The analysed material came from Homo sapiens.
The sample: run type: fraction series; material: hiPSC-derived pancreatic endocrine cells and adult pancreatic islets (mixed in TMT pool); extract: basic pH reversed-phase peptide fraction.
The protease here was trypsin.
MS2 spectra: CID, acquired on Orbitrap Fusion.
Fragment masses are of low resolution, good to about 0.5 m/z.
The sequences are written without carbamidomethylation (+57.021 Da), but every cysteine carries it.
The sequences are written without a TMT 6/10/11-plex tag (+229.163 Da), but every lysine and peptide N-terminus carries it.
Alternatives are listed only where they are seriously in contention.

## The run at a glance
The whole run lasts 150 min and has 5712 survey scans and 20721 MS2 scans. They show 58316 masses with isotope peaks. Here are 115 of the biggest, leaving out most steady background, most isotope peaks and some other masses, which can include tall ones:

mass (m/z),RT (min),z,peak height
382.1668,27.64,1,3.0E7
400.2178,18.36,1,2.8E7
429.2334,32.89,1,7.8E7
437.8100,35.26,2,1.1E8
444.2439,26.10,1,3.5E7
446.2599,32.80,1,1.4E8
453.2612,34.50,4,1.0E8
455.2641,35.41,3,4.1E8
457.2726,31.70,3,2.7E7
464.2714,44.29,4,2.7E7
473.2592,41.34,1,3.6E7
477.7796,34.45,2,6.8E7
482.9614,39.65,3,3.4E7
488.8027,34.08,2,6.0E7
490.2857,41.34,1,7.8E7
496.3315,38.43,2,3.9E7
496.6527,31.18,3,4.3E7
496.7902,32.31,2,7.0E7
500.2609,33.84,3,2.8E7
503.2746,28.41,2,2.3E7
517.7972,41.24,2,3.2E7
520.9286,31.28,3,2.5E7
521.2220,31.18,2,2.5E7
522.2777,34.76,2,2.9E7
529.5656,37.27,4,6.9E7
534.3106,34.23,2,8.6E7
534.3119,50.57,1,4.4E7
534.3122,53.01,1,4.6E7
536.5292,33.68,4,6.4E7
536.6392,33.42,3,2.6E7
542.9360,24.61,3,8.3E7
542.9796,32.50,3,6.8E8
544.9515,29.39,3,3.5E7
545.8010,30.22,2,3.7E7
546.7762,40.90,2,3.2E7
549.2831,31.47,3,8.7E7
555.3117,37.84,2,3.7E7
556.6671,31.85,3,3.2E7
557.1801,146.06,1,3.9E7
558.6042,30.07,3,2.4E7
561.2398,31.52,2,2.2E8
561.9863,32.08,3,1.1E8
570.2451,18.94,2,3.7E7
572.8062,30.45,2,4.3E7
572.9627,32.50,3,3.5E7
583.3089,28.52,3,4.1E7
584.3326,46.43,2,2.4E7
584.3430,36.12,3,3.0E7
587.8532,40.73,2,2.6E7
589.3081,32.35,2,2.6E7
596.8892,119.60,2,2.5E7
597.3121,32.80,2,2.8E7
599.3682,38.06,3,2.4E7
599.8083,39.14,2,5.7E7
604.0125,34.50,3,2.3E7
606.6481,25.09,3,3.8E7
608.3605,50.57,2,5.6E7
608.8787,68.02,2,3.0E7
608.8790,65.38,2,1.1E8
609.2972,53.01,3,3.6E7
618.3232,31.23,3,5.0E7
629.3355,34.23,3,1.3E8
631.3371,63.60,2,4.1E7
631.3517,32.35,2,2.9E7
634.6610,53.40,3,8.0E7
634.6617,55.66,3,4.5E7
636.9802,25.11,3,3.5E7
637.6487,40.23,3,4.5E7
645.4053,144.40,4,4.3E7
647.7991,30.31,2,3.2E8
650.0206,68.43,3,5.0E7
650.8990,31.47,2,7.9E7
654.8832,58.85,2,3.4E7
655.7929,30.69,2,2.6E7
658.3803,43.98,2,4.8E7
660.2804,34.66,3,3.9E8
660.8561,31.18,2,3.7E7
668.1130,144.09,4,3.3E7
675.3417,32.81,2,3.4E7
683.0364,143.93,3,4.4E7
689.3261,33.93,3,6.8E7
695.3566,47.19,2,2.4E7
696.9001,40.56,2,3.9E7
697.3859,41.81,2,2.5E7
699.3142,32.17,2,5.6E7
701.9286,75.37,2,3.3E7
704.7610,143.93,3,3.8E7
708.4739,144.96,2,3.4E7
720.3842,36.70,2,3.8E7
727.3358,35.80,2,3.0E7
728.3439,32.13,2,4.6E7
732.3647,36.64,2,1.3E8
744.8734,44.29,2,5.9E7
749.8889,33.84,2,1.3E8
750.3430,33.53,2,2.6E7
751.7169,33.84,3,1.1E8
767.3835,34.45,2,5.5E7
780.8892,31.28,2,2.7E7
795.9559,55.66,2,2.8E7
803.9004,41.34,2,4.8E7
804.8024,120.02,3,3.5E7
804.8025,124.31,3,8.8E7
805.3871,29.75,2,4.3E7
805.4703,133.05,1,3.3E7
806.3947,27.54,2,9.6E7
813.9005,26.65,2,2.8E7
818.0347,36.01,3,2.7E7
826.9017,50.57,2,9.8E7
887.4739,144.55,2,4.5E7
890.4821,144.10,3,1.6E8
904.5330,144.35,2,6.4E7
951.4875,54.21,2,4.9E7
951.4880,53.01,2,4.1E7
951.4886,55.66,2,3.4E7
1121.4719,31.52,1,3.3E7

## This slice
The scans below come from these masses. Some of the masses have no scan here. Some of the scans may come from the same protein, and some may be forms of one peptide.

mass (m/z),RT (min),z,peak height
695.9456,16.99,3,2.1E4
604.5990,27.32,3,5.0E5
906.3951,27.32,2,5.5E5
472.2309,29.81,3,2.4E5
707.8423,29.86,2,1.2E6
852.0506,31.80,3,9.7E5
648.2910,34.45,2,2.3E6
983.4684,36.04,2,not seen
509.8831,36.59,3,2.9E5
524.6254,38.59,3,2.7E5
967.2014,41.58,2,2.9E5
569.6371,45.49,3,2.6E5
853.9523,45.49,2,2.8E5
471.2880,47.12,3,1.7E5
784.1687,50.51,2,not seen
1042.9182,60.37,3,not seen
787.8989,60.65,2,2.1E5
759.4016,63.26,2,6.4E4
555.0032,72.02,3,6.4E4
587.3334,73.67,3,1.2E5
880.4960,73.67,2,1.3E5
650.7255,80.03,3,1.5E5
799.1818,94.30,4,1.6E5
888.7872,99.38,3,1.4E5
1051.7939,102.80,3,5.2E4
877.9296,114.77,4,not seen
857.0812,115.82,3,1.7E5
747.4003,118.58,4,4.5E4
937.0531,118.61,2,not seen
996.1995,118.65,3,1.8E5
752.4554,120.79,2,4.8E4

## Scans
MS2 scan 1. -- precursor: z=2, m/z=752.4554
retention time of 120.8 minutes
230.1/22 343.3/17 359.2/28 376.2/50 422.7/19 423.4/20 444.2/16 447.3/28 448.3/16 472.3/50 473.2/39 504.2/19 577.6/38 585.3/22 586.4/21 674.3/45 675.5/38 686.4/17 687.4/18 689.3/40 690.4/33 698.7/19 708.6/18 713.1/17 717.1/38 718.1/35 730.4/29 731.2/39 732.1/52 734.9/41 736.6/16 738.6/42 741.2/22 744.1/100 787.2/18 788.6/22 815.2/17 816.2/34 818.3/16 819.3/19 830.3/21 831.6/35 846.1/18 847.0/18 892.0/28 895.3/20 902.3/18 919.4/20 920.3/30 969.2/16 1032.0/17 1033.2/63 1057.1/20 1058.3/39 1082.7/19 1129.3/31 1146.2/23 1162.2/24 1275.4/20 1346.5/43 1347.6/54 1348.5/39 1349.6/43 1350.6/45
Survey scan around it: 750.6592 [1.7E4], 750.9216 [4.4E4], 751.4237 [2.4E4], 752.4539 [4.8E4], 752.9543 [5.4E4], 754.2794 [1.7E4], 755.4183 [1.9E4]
Ranking:
#1 EILTELEAK (near certain)
Ion assignments: b1 at 359.2, y1 at 376.2, a2 at 444.2, y2 at 447.3, b2 at 472.3, b3 at 585.3, b4 at 686.4, y4 at 689.3, y5 at 818.3, y6 at 919.4

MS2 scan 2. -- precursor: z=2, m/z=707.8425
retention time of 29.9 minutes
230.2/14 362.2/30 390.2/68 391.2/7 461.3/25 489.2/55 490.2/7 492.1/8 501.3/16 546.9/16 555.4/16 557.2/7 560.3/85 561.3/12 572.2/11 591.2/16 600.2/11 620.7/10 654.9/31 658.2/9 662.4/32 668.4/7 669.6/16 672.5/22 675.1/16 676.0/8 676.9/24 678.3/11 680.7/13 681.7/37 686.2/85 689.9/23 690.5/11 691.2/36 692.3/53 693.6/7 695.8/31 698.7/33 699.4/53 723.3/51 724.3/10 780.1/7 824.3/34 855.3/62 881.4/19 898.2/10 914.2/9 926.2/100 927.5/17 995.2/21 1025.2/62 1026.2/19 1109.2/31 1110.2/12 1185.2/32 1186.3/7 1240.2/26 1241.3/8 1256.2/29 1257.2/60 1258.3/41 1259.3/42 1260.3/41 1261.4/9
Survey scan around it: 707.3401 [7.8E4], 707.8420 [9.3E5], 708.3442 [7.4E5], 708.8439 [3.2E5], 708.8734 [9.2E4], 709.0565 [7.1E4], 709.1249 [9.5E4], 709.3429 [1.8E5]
Ranking:
#1 CVAYTGNNMR (near certain)
Ion assignments: a1 at 362.2, b1 at 390.2, b1 isotope at 391.2, a2 at 461.3, b2 at 489.2, b2 isotope at 490.2, b3 at 560.3, b3 isotope at 561.3, y5 at 591.2, y6-17 at 675.1, y6-17 isotope at 676.0, y6 at 692.3, parent-18^2+ at 698.7, b4 at 723.3, b4 isotope at 724.3, b5 at 824.3, y7 at 855.3, b6 at 881.4, y8 at 926.2, b7 at 995.2, y9 at 1025.2, y9 isotope at 1026.2, b8 at 1109.2, b8 isotope at 1110.2, b9 at 1240.2, b9 isotope at 1241.3

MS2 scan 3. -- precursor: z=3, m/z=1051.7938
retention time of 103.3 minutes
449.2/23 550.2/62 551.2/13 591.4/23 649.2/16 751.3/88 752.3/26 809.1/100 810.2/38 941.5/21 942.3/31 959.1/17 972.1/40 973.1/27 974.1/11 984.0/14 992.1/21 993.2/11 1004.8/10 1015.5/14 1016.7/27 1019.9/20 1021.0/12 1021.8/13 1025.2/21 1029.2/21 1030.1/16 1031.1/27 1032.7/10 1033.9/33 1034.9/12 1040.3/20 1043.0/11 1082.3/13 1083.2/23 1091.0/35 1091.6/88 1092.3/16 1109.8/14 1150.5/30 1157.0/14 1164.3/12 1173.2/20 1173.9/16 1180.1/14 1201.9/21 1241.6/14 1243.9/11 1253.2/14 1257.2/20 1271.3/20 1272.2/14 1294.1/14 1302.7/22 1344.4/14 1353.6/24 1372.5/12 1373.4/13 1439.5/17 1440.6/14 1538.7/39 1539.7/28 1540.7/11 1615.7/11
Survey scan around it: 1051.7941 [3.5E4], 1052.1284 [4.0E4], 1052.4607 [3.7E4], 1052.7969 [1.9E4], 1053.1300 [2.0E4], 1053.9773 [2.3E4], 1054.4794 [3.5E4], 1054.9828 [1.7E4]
Ranking:
#1 DVFCPGSSTCVVDQTNNAYCVTCNR (near certain)
Ion assignments: y3 at 449.2, y4 at 550.2, y4 isotope at 551.2, b3 at 591.4, y5 at 649.2, b4 at 751.3, b4 isotope at 752.3, y6 at 809.1, y6 isotope at 810.2, b15^2+ at 942.3, y7 at 972.1, y7 isotope at 973.1, b18^2+ at 1091.6, b19^2+ at 1173.2, y21^2+ at 1201.9, b20-18^2+ at 1243.9, b20^2+ at 1253.2, y10 at 1271.3, y10 isotope at 1272.2, b21^2+ at 1302.7, y11 at 1372.5, b11 at 1439.5, b11 isotope at 1440.6, b12 at 1538.7, b12 isotope at 1539.7, y13 at 1615.7

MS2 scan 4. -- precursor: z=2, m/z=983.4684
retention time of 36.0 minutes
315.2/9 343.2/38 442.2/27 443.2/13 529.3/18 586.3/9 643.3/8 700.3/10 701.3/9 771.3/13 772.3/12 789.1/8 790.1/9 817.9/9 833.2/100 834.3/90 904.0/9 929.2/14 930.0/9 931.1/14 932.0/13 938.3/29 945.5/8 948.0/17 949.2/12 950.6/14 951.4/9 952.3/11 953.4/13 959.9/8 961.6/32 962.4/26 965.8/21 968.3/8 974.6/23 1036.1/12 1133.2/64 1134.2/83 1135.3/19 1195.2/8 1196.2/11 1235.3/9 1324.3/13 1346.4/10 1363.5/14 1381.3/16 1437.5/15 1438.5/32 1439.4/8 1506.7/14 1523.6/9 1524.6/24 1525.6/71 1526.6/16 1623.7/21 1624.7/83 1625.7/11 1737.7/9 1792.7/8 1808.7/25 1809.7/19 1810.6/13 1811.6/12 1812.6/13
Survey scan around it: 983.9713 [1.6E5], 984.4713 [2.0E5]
Ranking:
#1 LVSGGGACSDTGACTPAR (near certain)
Ion assignments: a1 at 315.2, y3 or b1 at 343.2, b2 at 442.2, b3 at 529.3, b4 at 586.3, b5 at 643.3, b6 at 700.3, b7 at 771.3, y8 at 833.2, parent-18^2+ at 974.6, b10 at 1133.2, y11 at 1195.2, y14-17 at 1363.5, y15 at 1437.5, y16 at 1524.6, y17 or b15 at 1623.7

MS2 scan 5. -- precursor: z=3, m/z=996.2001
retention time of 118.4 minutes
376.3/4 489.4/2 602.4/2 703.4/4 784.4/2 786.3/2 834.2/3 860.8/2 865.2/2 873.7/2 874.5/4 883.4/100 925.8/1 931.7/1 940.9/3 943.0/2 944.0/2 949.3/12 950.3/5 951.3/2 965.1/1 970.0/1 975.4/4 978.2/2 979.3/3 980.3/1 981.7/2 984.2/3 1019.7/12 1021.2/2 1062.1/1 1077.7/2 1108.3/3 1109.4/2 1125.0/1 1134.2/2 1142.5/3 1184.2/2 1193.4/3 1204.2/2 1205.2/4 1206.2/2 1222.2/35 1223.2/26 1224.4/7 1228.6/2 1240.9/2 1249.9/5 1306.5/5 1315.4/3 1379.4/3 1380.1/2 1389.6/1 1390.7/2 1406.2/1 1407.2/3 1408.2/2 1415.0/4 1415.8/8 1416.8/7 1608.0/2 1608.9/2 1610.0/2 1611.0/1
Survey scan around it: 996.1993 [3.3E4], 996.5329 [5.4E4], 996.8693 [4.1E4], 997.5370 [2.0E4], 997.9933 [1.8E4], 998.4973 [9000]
Ranking:
#1 GASSSTNDASDPTTKEFETLIK (near certain)
Ion assignments: y1 at 376.3, y2 at 489.4, y4 at 703.4, b7 at 834.2, y11^2+ at 883.4, b8 at 949.3, b8 isotope at 950.3, y6 at 979.3, y6 isotope at 980.3, y13^2+ at 984.2, y14^2+ at 1019.7, y7 at 1108.3, y7 isotope at 1109.4, b18^2+ at 1142.5, b11 at 1222.2, b11 isotope at 1223.2, y20^2+ at 1315.4

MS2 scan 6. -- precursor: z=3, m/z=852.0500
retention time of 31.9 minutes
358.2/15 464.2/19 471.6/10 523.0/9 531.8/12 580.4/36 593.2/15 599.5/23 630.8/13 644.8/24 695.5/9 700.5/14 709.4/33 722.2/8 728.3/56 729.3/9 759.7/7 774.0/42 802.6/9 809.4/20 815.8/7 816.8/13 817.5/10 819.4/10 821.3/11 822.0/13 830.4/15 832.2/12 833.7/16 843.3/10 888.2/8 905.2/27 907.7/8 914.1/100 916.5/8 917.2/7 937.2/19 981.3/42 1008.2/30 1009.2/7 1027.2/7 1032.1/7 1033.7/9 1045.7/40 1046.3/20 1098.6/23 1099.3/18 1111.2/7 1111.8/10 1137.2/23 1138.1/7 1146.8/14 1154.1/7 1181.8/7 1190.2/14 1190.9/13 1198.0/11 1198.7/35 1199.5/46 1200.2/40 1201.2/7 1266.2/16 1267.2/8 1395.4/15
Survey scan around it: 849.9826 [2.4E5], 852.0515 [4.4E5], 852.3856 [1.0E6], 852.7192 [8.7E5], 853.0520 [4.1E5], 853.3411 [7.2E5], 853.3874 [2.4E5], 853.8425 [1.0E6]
Ranking:
#1 QLQECRDEEEASQEEMASR (near certain)
Ion assignments: b1 at 358.2, y4 at 464.2, b7^2+ at 580.4, y5 at 593.2, b8^2+ at 644.8, y17^3+ at 695.5, b9^2+ at 709.4, y6 at 722.2, b4 at 728.3, b4 isotope at 729.3, b10^2+ at 774.0, b11^2+ at 809.4, y7-18 at 832.2, y14^2+ at 833.7, b5 at 888.2, b13-18^2+ at 907.7, y15^2+ at 914.1, b13^2+ at 917.2, y8 at 937.2, b14^2+ at 981.3, y9 at 1008.2, y9 isotope at 1009.2, b15^2+ at 1045.7, y18^2+ at 1099.3, b16^2+ at 1111.8, y10 at 1137.2, y10 isotope at 1138.1, b17^2+ at 1146.8, b18^2+ at 1190.2, y11 at 1266.2, y11 isotope at 1267.2, y12 at 1395.4

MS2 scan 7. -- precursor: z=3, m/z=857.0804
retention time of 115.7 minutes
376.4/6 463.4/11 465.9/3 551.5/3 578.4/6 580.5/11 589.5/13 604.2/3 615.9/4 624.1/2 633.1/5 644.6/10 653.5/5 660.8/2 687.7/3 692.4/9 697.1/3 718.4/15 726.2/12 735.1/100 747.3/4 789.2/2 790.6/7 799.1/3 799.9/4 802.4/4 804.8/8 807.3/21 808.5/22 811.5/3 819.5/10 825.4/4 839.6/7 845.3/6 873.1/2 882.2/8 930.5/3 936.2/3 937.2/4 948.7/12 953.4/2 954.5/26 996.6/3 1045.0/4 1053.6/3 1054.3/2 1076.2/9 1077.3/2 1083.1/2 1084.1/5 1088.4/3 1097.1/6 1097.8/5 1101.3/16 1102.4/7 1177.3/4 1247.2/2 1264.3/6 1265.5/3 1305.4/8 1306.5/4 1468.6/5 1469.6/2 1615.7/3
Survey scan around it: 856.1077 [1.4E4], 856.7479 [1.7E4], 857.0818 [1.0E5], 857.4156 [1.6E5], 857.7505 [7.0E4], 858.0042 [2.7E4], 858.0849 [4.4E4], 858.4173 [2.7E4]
Ranking:
#1 QSCITEQTQYFFDNDSK (near certain)
Ion assignments: y1 at 376.4, y2 at 463.4, y7^2+ at 551.5, y3 at 578.4, b8-18^2+ at 580.5, b8^2+ at 589.5, y8^2+ at 633.1, b9-18^2+ at 644.6, b9^2+ at 653.5, y4 at 692.4, y9^2+ at 697.1, b4 at 718.4, b10-18^2+ at 726.2, b10^2+ at 735.1, y10^2+ at 747.3, y5 at 807.3, b11^2+ at 808.5, y11^2+ at 811.5, b5 at 819.5, b12^2+ at 882.2, b6 at 948.7, y6 at 954.5, b14^2+ at 996.6, b15-18^2+ at 1045.0, b10 at 1468.6, b10 isotope at 1469.6, b11 at 1615.7

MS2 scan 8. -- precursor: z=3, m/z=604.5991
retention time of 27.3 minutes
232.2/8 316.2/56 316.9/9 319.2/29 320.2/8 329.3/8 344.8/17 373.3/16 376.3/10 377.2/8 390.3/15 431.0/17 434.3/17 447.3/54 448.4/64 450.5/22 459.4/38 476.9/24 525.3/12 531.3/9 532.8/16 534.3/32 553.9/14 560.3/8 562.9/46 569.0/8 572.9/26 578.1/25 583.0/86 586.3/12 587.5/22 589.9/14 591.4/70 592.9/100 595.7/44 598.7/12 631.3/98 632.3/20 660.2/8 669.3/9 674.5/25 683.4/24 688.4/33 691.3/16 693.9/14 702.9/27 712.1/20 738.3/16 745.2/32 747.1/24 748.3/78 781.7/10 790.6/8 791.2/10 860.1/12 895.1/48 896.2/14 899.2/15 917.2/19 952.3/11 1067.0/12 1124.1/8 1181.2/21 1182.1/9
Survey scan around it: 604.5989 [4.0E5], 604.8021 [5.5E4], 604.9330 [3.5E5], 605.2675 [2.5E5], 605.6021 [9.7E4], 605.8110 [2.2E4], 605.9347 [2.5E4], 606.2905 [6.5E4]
Ranking:
#1 EGDCGFGDGGPSGASGR (near certain)
Ion assignments: y2 at 232.2, y7^2+ at 316.2, y3 at 319.2, y8^2+ at 344.8, y9^2+ at 373.3, y4 at 390.3, y10^2+ at 431.0, y5 at 447.3, b6^2+ at 448.4, y11^2+ at 459.4, b8-18^2+ at 525.3, b3 at 531.3, y12^2+ at 532.8, y6 or b8^2+ at 534.3, b9-18^2+ at 553.9, b9^2+ at 562.9, b10^2+ at 591.4, parent-18^3+ at 598.7, y7 at 631.3, y7 isotope at 632.3, b12-18^2+ at 674.5, b12^2+ at 683.4, y8 at 688.4, b4 at 691.3, b13-18^2+ at 702.9, b13^2+ at 712.1, y9 at 745.2, b5 at 748.3, b7 at 952.3

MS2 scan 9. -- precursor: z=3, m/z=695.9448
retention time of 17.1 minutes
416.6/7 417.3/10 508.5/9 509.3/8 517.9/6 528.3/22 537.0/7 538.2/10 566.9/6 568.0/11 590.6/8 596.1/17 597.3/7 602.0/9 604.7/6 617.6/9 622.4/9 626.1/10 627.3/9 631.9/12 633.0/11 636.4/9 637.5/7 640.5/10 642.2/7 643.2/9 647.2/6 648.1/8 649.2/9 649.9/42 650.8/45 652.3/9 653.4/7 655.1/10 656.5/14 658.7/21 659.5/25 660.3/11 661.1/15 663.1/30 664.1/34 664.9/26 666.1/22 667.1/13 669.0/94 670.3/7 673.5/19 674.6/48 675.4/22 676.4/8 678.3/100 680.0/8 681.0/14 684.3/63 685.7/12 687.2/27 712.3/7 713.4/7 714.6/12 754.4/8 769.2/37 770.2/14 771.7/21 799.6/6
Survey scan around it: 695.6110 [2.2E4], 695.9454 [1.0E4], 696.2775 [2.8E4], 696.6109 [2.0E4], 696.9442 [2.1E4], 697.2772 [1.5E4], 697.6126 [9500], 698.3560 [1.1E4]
Ranking: unidentified

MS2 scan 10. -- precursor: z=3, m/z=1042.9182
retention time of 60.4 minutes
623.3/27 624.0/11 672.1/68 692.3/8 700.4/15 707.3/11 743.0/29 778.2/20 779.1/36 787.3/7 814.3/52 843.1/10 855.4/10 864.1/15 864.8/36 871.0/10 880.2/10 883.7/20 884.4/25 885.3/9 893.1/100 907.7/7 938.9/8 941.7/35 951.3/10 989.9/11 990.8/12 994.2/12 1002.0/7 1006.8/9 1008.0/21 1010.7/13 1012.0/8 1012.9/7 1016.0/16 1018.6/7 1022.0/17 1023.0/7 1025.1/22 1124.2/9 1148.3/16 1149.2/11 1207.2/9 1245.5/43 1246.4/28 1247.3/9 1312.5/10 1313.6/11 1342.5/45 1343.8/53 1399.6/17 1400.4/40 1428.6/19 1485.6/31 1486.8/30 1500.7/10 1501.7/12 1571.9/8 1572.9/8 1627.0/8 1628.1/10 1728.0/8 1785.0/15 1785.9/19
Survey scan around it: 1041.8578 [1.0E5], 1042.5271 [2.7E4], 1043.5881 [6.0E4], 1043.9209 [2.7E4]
Ranking:
#1 VLGQSSSKPAAAATGPPPGNTSSTQK (near certain)
Ion assignments: b8^2+ or y10^2+ at 623.3, b9^2+ or y11^2+ at 672.1, y4 at 692.3, y12^2+ at 700.4, b10^2+ at 707.3, b11^2+ at 743.0, b12^2+ at 778.2, y5 at 779.1, b13^2+ at 814.3, b14-18^2+ at 855.4, b14^2+ at 864.8, y6 at 880.2, y17-18^2+ or b15-18^2+ at 883.7, b15^2+ or y17^2+ at 893.1, y18^2+ or b16^2+ at 941.7, b17^2+ at 989.9, y7 at 994.2, b20^2+ at 1124.2, y9 at 1148.3, y9 isotope at 1149.2, y21^2+ at 1207.2, y10 at 1245.5, y10 isotope at 1246.4, b24^2+ at 1312.5, y11 or b9 at 1342.5, y12 or y25^2+ at 1399.6, y13 at 1500.7, y14 at 1571.9, y14 isotope at 1572.9, b13 at 1627.0, b13 isotope at 1628.1, b15 or y17 at 1785.0

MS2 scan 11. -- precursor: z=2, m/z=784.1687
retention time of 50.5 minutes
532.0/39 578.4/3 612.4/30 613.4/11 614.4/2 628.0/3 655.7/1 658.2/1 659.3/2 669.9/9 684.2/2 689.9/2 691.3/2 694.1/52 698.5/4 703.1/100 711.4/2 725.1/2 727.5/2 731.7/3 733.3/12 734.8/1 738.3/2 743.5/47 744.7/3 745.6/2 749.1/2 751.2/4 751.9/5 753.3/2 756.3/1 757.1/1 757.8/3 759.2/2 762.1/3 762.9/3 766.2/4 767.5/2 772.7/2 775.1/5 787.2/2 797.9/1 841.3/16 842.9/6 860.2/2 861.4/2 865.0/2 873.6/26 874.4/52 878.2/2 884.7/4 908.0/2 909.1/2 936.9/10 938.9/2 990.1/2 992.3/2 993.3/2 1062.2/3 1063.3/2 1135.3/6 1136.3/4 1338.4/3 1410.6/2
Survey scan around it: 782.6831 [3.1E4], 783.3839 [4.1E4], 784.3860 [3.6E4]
Ranking: unassigned

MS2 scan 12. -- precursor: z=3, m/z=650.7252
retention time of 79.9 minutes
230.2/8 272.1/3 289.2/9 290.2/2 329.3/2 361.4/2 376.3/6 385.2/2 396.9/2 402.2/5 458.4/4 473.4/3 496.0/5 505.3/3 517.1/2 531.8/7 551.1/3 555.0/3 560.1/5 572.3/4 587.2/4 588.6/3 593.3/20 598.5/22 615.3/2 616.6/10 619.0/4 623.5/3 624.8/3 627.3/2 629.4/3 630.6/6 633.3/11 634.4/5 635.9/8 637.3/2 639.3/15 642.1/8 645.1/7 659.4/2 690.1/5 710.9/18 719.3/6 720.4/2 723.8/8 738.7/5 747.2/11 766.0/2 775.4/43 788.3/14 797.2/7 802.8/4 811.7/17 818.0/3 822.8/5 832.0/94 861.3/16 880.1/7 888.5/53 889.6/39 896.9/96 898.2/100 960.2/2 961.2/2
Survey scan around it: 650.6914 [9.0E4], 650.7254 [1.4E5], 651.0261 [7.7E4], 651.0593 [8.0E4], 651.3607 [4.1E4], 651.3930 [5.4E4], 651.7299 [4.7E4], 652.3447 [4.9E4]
Ranking:
#1 VENFIQKQEK (very likely)
Ion assignments: b1 at 329.3, y1 at 376.3, b2 at 458.4, y2 at 505.3, b3 at 572.3, y6^2+ at 616.6, y3 at 633.3, y3 isotope at 634.4, b7^2+ at 659.4, y7^2+ at 690.1, b4 at 719.3, b4 isotope at 720.4, y8^2+ at 747.2, b9^2+ at 788.3, y9^2+ at 811.7

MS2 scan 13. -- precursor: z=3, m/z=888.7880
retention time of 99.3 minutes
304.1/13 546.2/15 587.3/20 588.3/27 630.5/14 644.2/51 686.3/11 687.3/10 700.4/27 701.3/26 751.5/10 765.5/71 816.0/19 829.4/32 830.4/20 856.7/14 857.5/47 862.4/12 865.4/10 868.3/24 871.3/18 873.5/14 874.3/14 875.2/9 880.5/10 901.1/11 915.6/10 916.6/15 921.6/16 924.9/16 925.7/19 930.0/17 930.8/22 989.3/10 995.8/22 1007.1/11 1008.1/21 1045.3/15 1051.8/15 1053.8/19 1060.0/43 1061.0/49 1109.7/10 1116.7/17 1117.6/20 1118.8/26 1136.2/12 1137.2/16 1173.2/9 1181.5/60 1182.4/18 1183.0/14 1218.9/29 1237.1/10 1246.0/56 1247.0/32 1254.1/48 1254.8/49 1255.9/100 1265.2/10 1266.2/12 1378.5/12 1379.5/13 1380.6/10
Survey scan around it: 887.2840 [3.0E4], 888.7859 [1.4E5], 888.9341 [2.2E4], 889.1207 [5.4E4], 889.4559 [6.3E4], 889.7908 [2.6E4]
Ranking:
#1 AEEQEKLLEESNMELEER (near certain)
Ion assignments: y2 at 304.1, y4 at 546.2, b6^2+ at 587.3, b7^2+ at 644.2, b8^2+ at 700.4, b10^2+ at 829.4, b11^2+ at 873.5, y13^2+ at 924.9, b12^2+ at 930.0, b13^2+ at 995.8, y15^2+ at 1053.8, b14^2+ at 1060.0, b15^2+ at 1116.7, b16^2+ at 1181.5, y17^2+ at 1183.0, b17^2+ at 1246.0, y11 at 1378.5, y11 isotope at 1379.5

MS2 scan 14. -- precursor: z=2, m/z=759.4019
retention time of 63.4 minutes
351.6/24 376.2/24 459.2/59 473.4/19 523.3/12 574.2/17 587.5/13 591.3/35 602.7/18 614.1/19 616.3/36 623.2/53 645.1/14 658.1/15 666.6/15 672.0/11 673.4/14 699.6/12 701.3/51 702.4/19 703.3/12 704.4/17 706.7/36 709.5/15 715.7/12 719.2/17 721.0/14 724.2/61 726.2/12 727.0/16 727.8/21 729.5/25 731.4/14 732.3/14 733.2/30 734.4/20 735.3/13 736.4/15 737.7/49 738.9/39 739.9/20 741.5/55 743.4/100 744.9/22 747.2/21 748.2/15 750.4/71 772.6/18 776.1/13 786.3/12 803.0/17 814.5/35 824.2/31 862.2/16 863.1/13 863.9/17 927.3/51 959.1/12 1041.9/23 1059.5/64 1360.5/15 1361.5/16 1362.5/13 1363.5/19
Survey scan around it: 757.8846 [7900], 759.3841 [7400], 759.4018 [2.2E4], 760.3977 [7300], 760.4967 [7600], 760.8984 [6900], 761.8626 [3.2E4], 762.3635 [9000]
Ranking:
#1 GGDQNLLPTMSR (near certain)
Ion assignments: b3 at 459.2, y5 at 591.3, y11^2+ at 616.3, a5 at 673.4, b5 at 701.3, b5 isotope at 702.4, y6 at 704.4, parent-18^2+ at 750.4, b6 at 814.5, y9 at 1059.5

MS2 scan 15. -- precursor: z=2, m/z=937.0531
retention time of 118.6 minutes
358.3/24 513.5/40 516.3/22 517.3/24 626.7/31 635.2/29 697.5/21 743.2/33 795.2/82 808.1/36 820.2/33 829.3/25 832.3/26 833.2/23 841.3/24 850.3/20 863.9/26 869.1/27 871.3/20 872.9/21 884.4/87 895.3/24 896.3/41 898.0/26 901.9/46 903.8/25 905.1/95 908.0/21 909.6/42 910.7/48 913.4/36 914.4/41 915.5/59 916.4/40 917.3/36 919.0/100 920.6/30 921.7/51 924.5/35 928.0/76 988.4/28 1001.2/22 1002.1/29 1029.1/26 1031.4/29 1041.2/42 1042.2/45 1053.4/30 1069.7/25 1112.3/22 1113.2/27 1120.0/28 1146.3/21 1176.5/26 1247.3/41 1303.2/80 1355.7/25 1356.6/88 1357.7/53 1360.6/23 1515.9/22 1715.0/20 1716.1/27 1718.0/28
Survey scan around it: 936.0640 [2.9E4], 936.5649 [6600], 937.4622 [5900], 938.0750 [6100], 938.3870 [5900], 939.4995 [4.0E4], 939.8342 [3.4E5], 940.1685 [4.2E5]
Ranking:
#1 ALVIAQNNIEMAK (very likely)
Ion assignments: y1-18 at 358.3, b3 at 513.5, b4 at 626.7, b5 at 697.5, y5 at 820.2, parent-18^2+ at 928.0, b8 at 1053.4, y8 at 1176.5, y10 at 1360.6

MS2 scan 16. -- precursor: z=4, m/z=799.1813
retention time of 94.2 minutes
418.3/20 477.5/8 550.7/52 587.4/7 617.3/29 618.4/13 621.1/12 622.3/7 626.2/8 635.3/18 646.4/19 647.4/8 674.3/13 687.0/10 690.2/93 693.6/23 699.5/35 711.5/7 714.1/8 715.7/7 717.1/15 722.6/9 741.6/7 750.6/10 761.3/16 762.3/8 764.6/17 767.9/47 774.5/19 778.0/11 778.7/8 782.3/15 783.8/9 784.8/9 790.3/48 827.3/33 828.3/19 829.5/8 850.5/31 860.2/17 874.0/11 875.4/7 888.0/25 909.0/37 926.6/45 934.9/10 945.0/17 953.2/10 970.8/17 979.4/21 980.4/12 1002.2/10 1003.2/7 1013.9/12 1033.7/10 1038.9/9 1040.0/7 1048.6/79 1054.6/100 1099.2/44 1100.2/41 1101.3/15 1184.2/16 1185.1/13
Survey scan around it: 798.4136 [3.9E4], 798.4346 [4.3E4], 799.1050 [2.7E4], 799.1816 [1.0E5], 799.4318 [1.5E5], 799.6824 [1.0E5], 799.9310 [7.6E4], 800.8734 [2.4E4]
Ranking:
#1 NSGEPLPPKPGPGSPSHPGALDLDGVSR (near certain)
Ion assignments: y4 at 418.3, b4 at 617.3, b4 isotope at 618.4, y6 at 646.4, y6 isotope at 647.4, b9^2+ at 690.2, b5 at 714.1, b19^3+ at 750.6, y7 at 761.3, y7 isotope at 762.3, b6 at 827.3, b6 isotope at 828.3, b22^3+ at 850.5, y18^2+ or y24^3+ at 860.2, b14^2+ or b23^3+ at 888.0, b24^3+ at 926.6, b16^2+ at 979.4, y22^2+ at 1184.2

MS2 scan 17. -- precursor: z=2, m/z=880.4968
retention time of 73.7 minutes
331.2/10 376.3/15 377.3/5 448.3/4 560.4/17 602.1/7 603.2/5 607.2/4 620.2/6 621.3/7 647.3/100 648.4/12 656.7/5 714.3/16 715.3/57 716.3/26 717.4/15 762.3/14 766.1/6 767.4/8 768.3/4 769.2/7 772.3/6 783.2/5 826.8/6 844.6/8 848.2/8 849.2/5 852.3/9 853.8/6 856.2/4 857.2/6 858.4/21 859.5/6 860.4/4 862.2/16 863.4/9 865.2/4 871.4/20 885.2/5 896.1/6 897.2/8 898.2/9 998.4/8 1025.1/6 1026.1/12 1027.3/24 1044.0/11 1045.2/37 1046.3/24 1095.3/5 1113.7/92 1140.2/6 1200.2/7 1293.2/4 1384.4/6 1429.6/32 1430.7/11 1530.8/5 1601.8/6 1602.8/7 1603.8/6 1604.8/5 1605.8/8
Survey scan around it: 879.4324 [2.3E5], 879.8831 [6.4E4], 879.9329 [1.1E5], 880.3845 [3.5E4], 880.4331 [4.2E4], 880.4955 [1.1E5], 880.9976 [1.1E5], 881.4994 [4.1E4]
Ranking:
#1 TPTGEGLLDSPSK (near certain)
Ion assignments: b1 at 331.2, y1 at 376.3, y1 isotope at 377.3, y3 at 560.4, y4 at 647.3, y4 isotope at 648.4, b5 at 715.3, b5 isotope at 716.3, y5 at 762.3, b6 at 772.3, y6-17 at 858.4, y6-17 isotope at 859.5, parent-18^2+ at 871.4, b8 at 998.4, y8 at 1045.2, y8 isotope at 1046.3, b9 at 1113.7, y12 at 1429.6, y12 isotope at 1430.7

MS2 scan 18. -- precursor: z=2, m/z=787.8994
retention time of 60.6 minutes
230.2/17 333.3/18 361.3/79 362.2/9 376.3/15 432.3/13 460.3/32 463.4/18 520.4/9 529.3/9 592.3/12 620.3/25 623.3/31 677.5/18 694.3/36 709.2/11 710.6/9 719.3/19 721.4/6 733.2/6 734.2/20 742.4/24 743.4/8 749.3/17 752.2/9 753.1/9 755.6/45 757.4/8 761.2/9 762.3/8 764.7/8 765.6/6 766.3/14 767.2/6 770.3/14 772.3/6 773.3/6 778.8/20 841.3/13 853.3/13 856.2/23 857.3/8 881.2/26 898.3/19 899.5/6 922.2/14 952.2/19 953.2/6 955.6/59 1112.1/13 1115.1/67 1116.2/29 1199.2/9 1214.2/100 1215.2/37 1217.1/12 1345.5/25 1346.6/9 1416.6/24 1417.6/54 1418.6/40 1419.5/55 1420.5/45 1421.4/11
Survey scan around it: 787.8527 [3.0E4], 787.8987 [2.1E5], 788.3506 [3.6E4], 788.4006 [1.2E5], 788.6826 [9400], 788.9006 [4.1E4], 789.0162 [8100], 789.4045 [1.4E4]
Ranking:
#1 MVCGGFACSK (near certain)
Ion assignments: a1 at 333.3, b1 at 361.3, b1 isotope at 362.2, y1 at 376.3, a2 at 432.3, b2 at 460.3, y2 at 463.4, a3 at 592.3, b3 at 620.3, y3 at 623.3, y4 at 694.3, b5 at 734.2, parent-18^2+ at 778.8, y5 at 841.3, b6 at 881.2, y6 at 898.3, b7 at 952.2, b7 isotope at 953.2, y7 at 955.6, y8 at 1115.1, y8 isotope at 1116.2, b9 at 1199.2, y9 at 1214.2, y9 isotope at 1215.2

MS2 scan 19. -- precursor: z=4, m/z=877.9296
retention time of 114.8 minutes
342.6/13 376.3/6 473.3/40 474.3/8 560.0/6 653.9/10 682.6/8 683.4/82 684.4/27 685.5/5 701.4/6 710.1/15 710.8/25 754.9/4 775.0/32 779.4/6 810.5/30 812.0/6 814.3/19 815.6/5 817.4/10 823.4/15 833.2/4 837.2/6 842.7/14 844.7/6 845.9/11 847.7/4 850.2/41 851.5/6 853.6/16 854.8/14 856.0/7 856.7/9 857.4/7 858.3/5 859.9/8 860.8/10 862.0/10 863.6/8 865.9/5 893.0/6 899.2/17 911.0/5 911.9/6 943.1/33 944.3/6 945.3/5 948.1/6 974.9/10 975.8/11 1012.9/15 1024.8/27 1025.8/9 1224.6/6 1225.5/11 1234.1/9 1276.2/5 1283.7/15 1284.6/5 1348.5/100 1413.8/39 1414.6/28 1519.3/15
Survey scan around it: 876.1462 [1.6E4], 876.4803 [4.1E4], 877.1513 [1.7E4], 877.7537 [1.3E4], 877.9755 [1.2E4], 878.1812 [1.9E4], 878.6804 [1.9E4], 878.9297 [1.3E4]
Ranking:
#1 TREEEEDSTIEASDQVSDDTVEMPLPK (near certain)
Ion assignments: y1 at 376.3, y2 at 473.3, y2 isotope at 474.3, b7^2+ at 560.0, b9^2+ at 653.9, y4 at 683.4, y4 isotope at 684.4, b10^2+ at 710.8, b11^2+ at 775.0, b12^2+ at 810.5, y5 at 814.3, b13^2+ at 853.6, b5-17 at 857.4, b5-17 isotope at 858.3, y14-18^2+ at 893.0, y6 at 943.1, y6 isotope at 944.3, b15^2+ at 975.8, b16^2+ at 1024.8, b20-17^2+ or b20-18^2+ at 1225.5, b20^2+ at 1234.1, b21^2+ at 1283.7, b22^2+ at 1348.5, b23^2+ at 1413.8

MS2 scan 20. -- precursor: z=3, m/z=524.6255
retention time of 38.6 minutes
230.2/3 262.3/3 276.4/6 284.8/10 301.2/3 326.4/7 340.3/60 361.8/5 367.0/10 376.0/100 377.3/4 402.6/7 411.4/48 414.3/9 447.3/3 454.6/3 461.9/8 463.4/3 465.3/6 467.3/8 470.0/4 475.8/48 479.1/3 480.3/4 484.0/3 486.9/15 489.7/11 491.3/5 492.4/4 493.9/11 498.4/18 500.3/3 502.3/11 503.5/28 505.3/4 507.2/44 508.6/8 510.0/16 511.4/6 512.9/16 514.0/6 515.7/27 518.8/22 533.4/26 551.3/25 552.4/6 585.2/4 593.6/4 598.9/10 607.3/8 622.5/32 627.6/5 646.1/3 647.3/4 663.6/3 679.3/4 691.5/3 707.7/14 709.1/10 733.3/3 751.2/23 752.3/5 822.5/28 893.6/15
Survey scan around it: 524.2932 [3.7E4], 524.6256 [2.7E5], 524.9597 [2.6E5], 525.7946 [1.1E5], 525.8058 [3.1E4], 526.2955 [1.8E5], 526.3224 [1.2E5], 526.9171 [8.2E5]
Ranking:
#1 ALHQAAEDMK (near certain)
Ion assignments: b1 at 301.2, b4^2+ at 340.3, b5^2+ at 376.0, b6^2+ at 411.4, b2 at 414.3, y6^2+ at 447.3, b7^2+ at 475.8, y7-18^2+ at 502.3, y2 at 507.2, y7^2+ at 511.4, parent-18^3+ at 518.8, b8^2+ at 533.4, b3 at 551.3, b3 isotope at 552.4, b9^2+ at 598.9, y3 at 622.5, b4 at 679.3, y4 at 751.2, y4 isotope at 752.3, y5 at 822.5, y6 at 893.6

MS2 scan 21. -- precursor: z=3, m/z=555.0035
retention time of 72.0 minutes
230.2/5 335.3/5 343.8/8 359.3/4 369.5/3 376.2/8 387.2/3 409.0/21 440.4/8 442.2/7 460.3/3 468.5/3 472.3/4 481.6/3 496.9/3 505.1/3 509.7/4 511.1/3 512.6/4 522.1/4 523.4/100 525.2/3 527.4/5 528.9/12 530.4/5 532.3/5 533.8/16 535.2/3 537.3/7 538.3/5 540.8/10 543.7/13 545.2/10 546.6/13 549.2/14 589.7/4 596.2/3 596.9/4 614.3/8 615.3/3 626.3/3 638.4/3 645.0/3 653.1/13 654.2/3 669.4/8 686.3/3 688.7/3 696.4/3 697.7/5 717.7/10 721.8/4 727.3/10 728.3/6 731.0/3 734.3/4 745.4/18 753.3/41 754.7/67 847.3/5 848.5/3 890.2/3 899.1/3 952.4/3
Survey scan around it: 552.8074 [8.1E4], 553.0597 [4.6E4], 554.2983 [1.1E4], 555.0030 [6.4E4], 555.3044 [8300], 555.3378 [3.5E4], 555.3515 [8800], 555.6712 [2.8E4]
Ranking:
#1 ELAALYSPGKR (near certain)
Ion assignments: b1 at 359.3, y5^2+ at 387.2, b2 at 472.3, b8-18^2+ at 528.9, y2 at 532.3, parent-18^3+ at 549.2, b4 at 614.3, b4 isotope at 615.3, y10^2+ at 653.1, y4 at 686.3, b5 at 727.3, b5 isotope at 728.3

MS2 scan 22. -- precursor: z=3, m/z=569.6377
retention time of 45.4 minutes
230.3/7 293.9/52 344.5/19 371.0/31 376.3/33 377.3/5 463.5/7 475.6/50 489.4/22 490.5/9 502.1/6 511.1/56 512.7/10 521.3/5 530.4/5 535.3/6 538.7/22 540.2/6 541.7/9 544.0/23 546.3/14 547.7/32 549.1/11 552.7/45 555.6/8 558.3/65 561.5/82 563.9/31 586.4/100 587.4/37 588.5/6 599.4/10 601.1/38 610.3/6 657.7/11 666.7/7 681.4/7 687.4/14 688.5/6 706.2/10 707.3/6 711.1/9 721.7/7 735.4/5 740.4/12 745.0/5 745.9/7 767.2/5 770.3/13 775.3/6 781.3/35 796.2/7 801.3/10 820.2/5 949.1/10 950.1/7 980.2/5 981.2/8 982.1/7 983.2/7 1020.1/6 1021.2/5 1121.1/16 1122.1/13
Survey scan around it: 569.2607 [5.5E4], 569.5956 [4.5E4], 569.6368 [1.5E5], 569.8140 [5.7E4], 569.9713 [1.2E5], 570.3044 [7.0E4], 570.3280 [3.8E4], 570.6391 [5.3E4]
Ranking:
#1 CGVCNEATPIK (near certain)
Ion assignments: y3^2+ at 293.9, y4^2+ at 344.5, y1 at 376.3, y1 isotope at 377.3, b6^2+ at 475.6, y2 at 489.4, y2 isotope at 490.5, b7^2+ at 511.1, b3 at 546.3, b8^2+ at 561.5, parent-18^3+ at 563.9, y3 at 586.4, y3 isotope at 587.4, y4 at 687.4, y4 isotope at 688.5

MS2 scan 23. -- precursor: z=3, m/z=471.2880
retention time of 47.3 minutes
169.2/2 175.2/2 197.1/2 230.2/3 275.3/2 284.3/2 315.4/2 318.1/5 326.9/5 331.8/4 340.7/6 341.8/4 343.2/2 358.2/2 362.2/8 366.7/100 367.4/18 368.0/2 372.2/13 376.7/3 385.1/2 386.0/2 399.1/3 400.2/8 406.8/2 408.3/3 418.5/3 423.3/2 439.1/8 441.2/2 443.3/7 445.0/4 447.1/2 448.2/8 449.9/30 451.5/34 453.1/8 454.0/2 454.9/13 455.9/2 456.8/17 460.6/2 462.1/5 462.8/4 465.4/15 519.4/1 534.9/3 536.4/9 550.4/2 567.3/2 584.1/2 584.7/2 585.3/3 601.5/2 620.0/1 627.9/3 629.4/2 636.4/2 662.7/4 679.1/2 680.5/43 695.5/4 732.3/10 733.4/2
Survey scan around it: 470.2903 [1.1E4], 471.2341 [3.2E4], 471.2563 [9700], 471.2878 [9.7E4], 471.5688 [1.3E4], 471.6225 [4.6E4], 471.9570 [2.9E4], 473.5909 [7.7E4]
Ranking:
#1 VHTIPVCK (very likely)
Ion assignments: b4^2+ at 340.7, y7^3+ at 362.2, y4^2+ at 366.7, y5^2+ at 423.3, b6^2+ at 439.1, y2 at 536.4, b4 at 680.5, y4 at 732.3, y4 isotope at 733.4

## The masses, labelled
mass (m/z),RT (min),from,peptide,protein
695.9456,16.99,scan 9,no label,-
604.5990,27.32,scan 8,EGDCGFGDGGPSGASGR,CPD
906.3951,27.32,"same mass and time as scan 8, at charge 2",EGDCGFGDGGPSGASGR,CPD
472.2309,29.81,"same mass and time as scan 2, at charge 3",CVAYTGNNMR,KIF3A
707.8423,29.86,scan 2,CVAYTGNNMR,KIF3A
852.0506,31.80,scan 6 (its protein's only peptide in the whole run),QLQECRDEEEASQEEMASR,SESN1 (rests on one peptide)
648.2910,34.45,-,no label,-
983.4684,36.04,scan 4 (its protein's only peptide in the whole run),LVSGGGACSDTGACTPAR,HOOK1 (rests on one peptide)
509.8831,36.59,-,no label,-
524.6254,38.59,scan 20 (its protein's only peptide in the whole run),ALHQAAEDMK,FADS3 (rests on one peptide)
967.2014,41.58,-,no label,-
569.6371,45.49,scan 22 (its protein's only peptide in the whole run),CGVCNEATPIK,PIP4P1 (rests on one peptide)
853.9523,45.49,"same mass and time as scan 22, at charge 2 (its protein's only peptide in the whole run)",CGVCNEATPIK,PIP4P1 (rests on one peptide)
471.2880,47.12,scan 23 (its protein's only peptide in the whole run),VHTIPVCK,PDE5A (rests on one peptide)
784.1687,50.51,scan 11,no label,-
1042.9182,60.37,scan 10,VLGQSSSKPAAAATGPPPGNTSSTQK,ADNP
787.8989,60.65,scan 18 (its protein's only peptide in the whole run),MVCGGFACSK,TSPAN13 (or a close relative) (rests on one peptide)
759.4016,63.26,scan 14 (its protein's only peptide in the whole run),GGDQNLLPTMSR,GIGYF1 (rests on one peptide)
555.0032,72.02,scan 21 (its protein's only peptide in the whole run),ELAALYSPGKR,PEDS1 (rests on one peptide)
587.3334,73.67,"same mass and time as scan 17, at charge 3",TPTGEGLLDSPSK,SVIL
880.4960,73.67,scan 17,TPTGEGLLDSPSK,SVIL
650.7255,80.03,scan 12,VENFIQKQEK,PITPNB
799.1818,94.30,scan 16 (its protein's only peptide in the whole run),NSGEPLPPKPGPGSPSHPGALDLDGVSR,SH3PXD2B (rests on one peptide)
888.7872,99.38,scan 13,AEEQEKLLEESNMELEER,KIF3A
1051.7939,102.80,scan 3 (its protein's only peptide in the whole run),DVFCPGSSTCVVDQTNNAYCVTCNR,FST (rests on one peptide)
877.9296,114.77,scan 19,TREEEEDSTIEASDQVSDDTVEMPLPK,TPR
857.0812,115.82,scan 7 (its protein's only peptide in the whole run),QSCITEQTQYFFDNDSK,CACNA2D1 (rests on one peptide)
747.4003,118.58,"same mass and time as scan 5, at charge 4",GASSSTNDASDPTTKEFETLIK,CPD
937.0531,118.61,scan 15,ALVIAQNNIEMAK,CBL
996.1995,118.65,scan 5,GASSSTNDASDPTTKEFETLIK,CPD
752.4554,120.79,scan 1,EILTELEAK,LRSAM1

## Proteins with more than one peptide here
- Scans 2 and 13: 2 peptides of Kinesin-like protein KIF3A (KIF3A, Q9Y496). These scans cover residues 490-507 and 621-630 of its 699 residues.
- Scans 5 and 8: 2 peptides of Carboxypeptidase D (CPD, O75976). These scans cover residues 192-208 and 886-907 of its 1380 residues.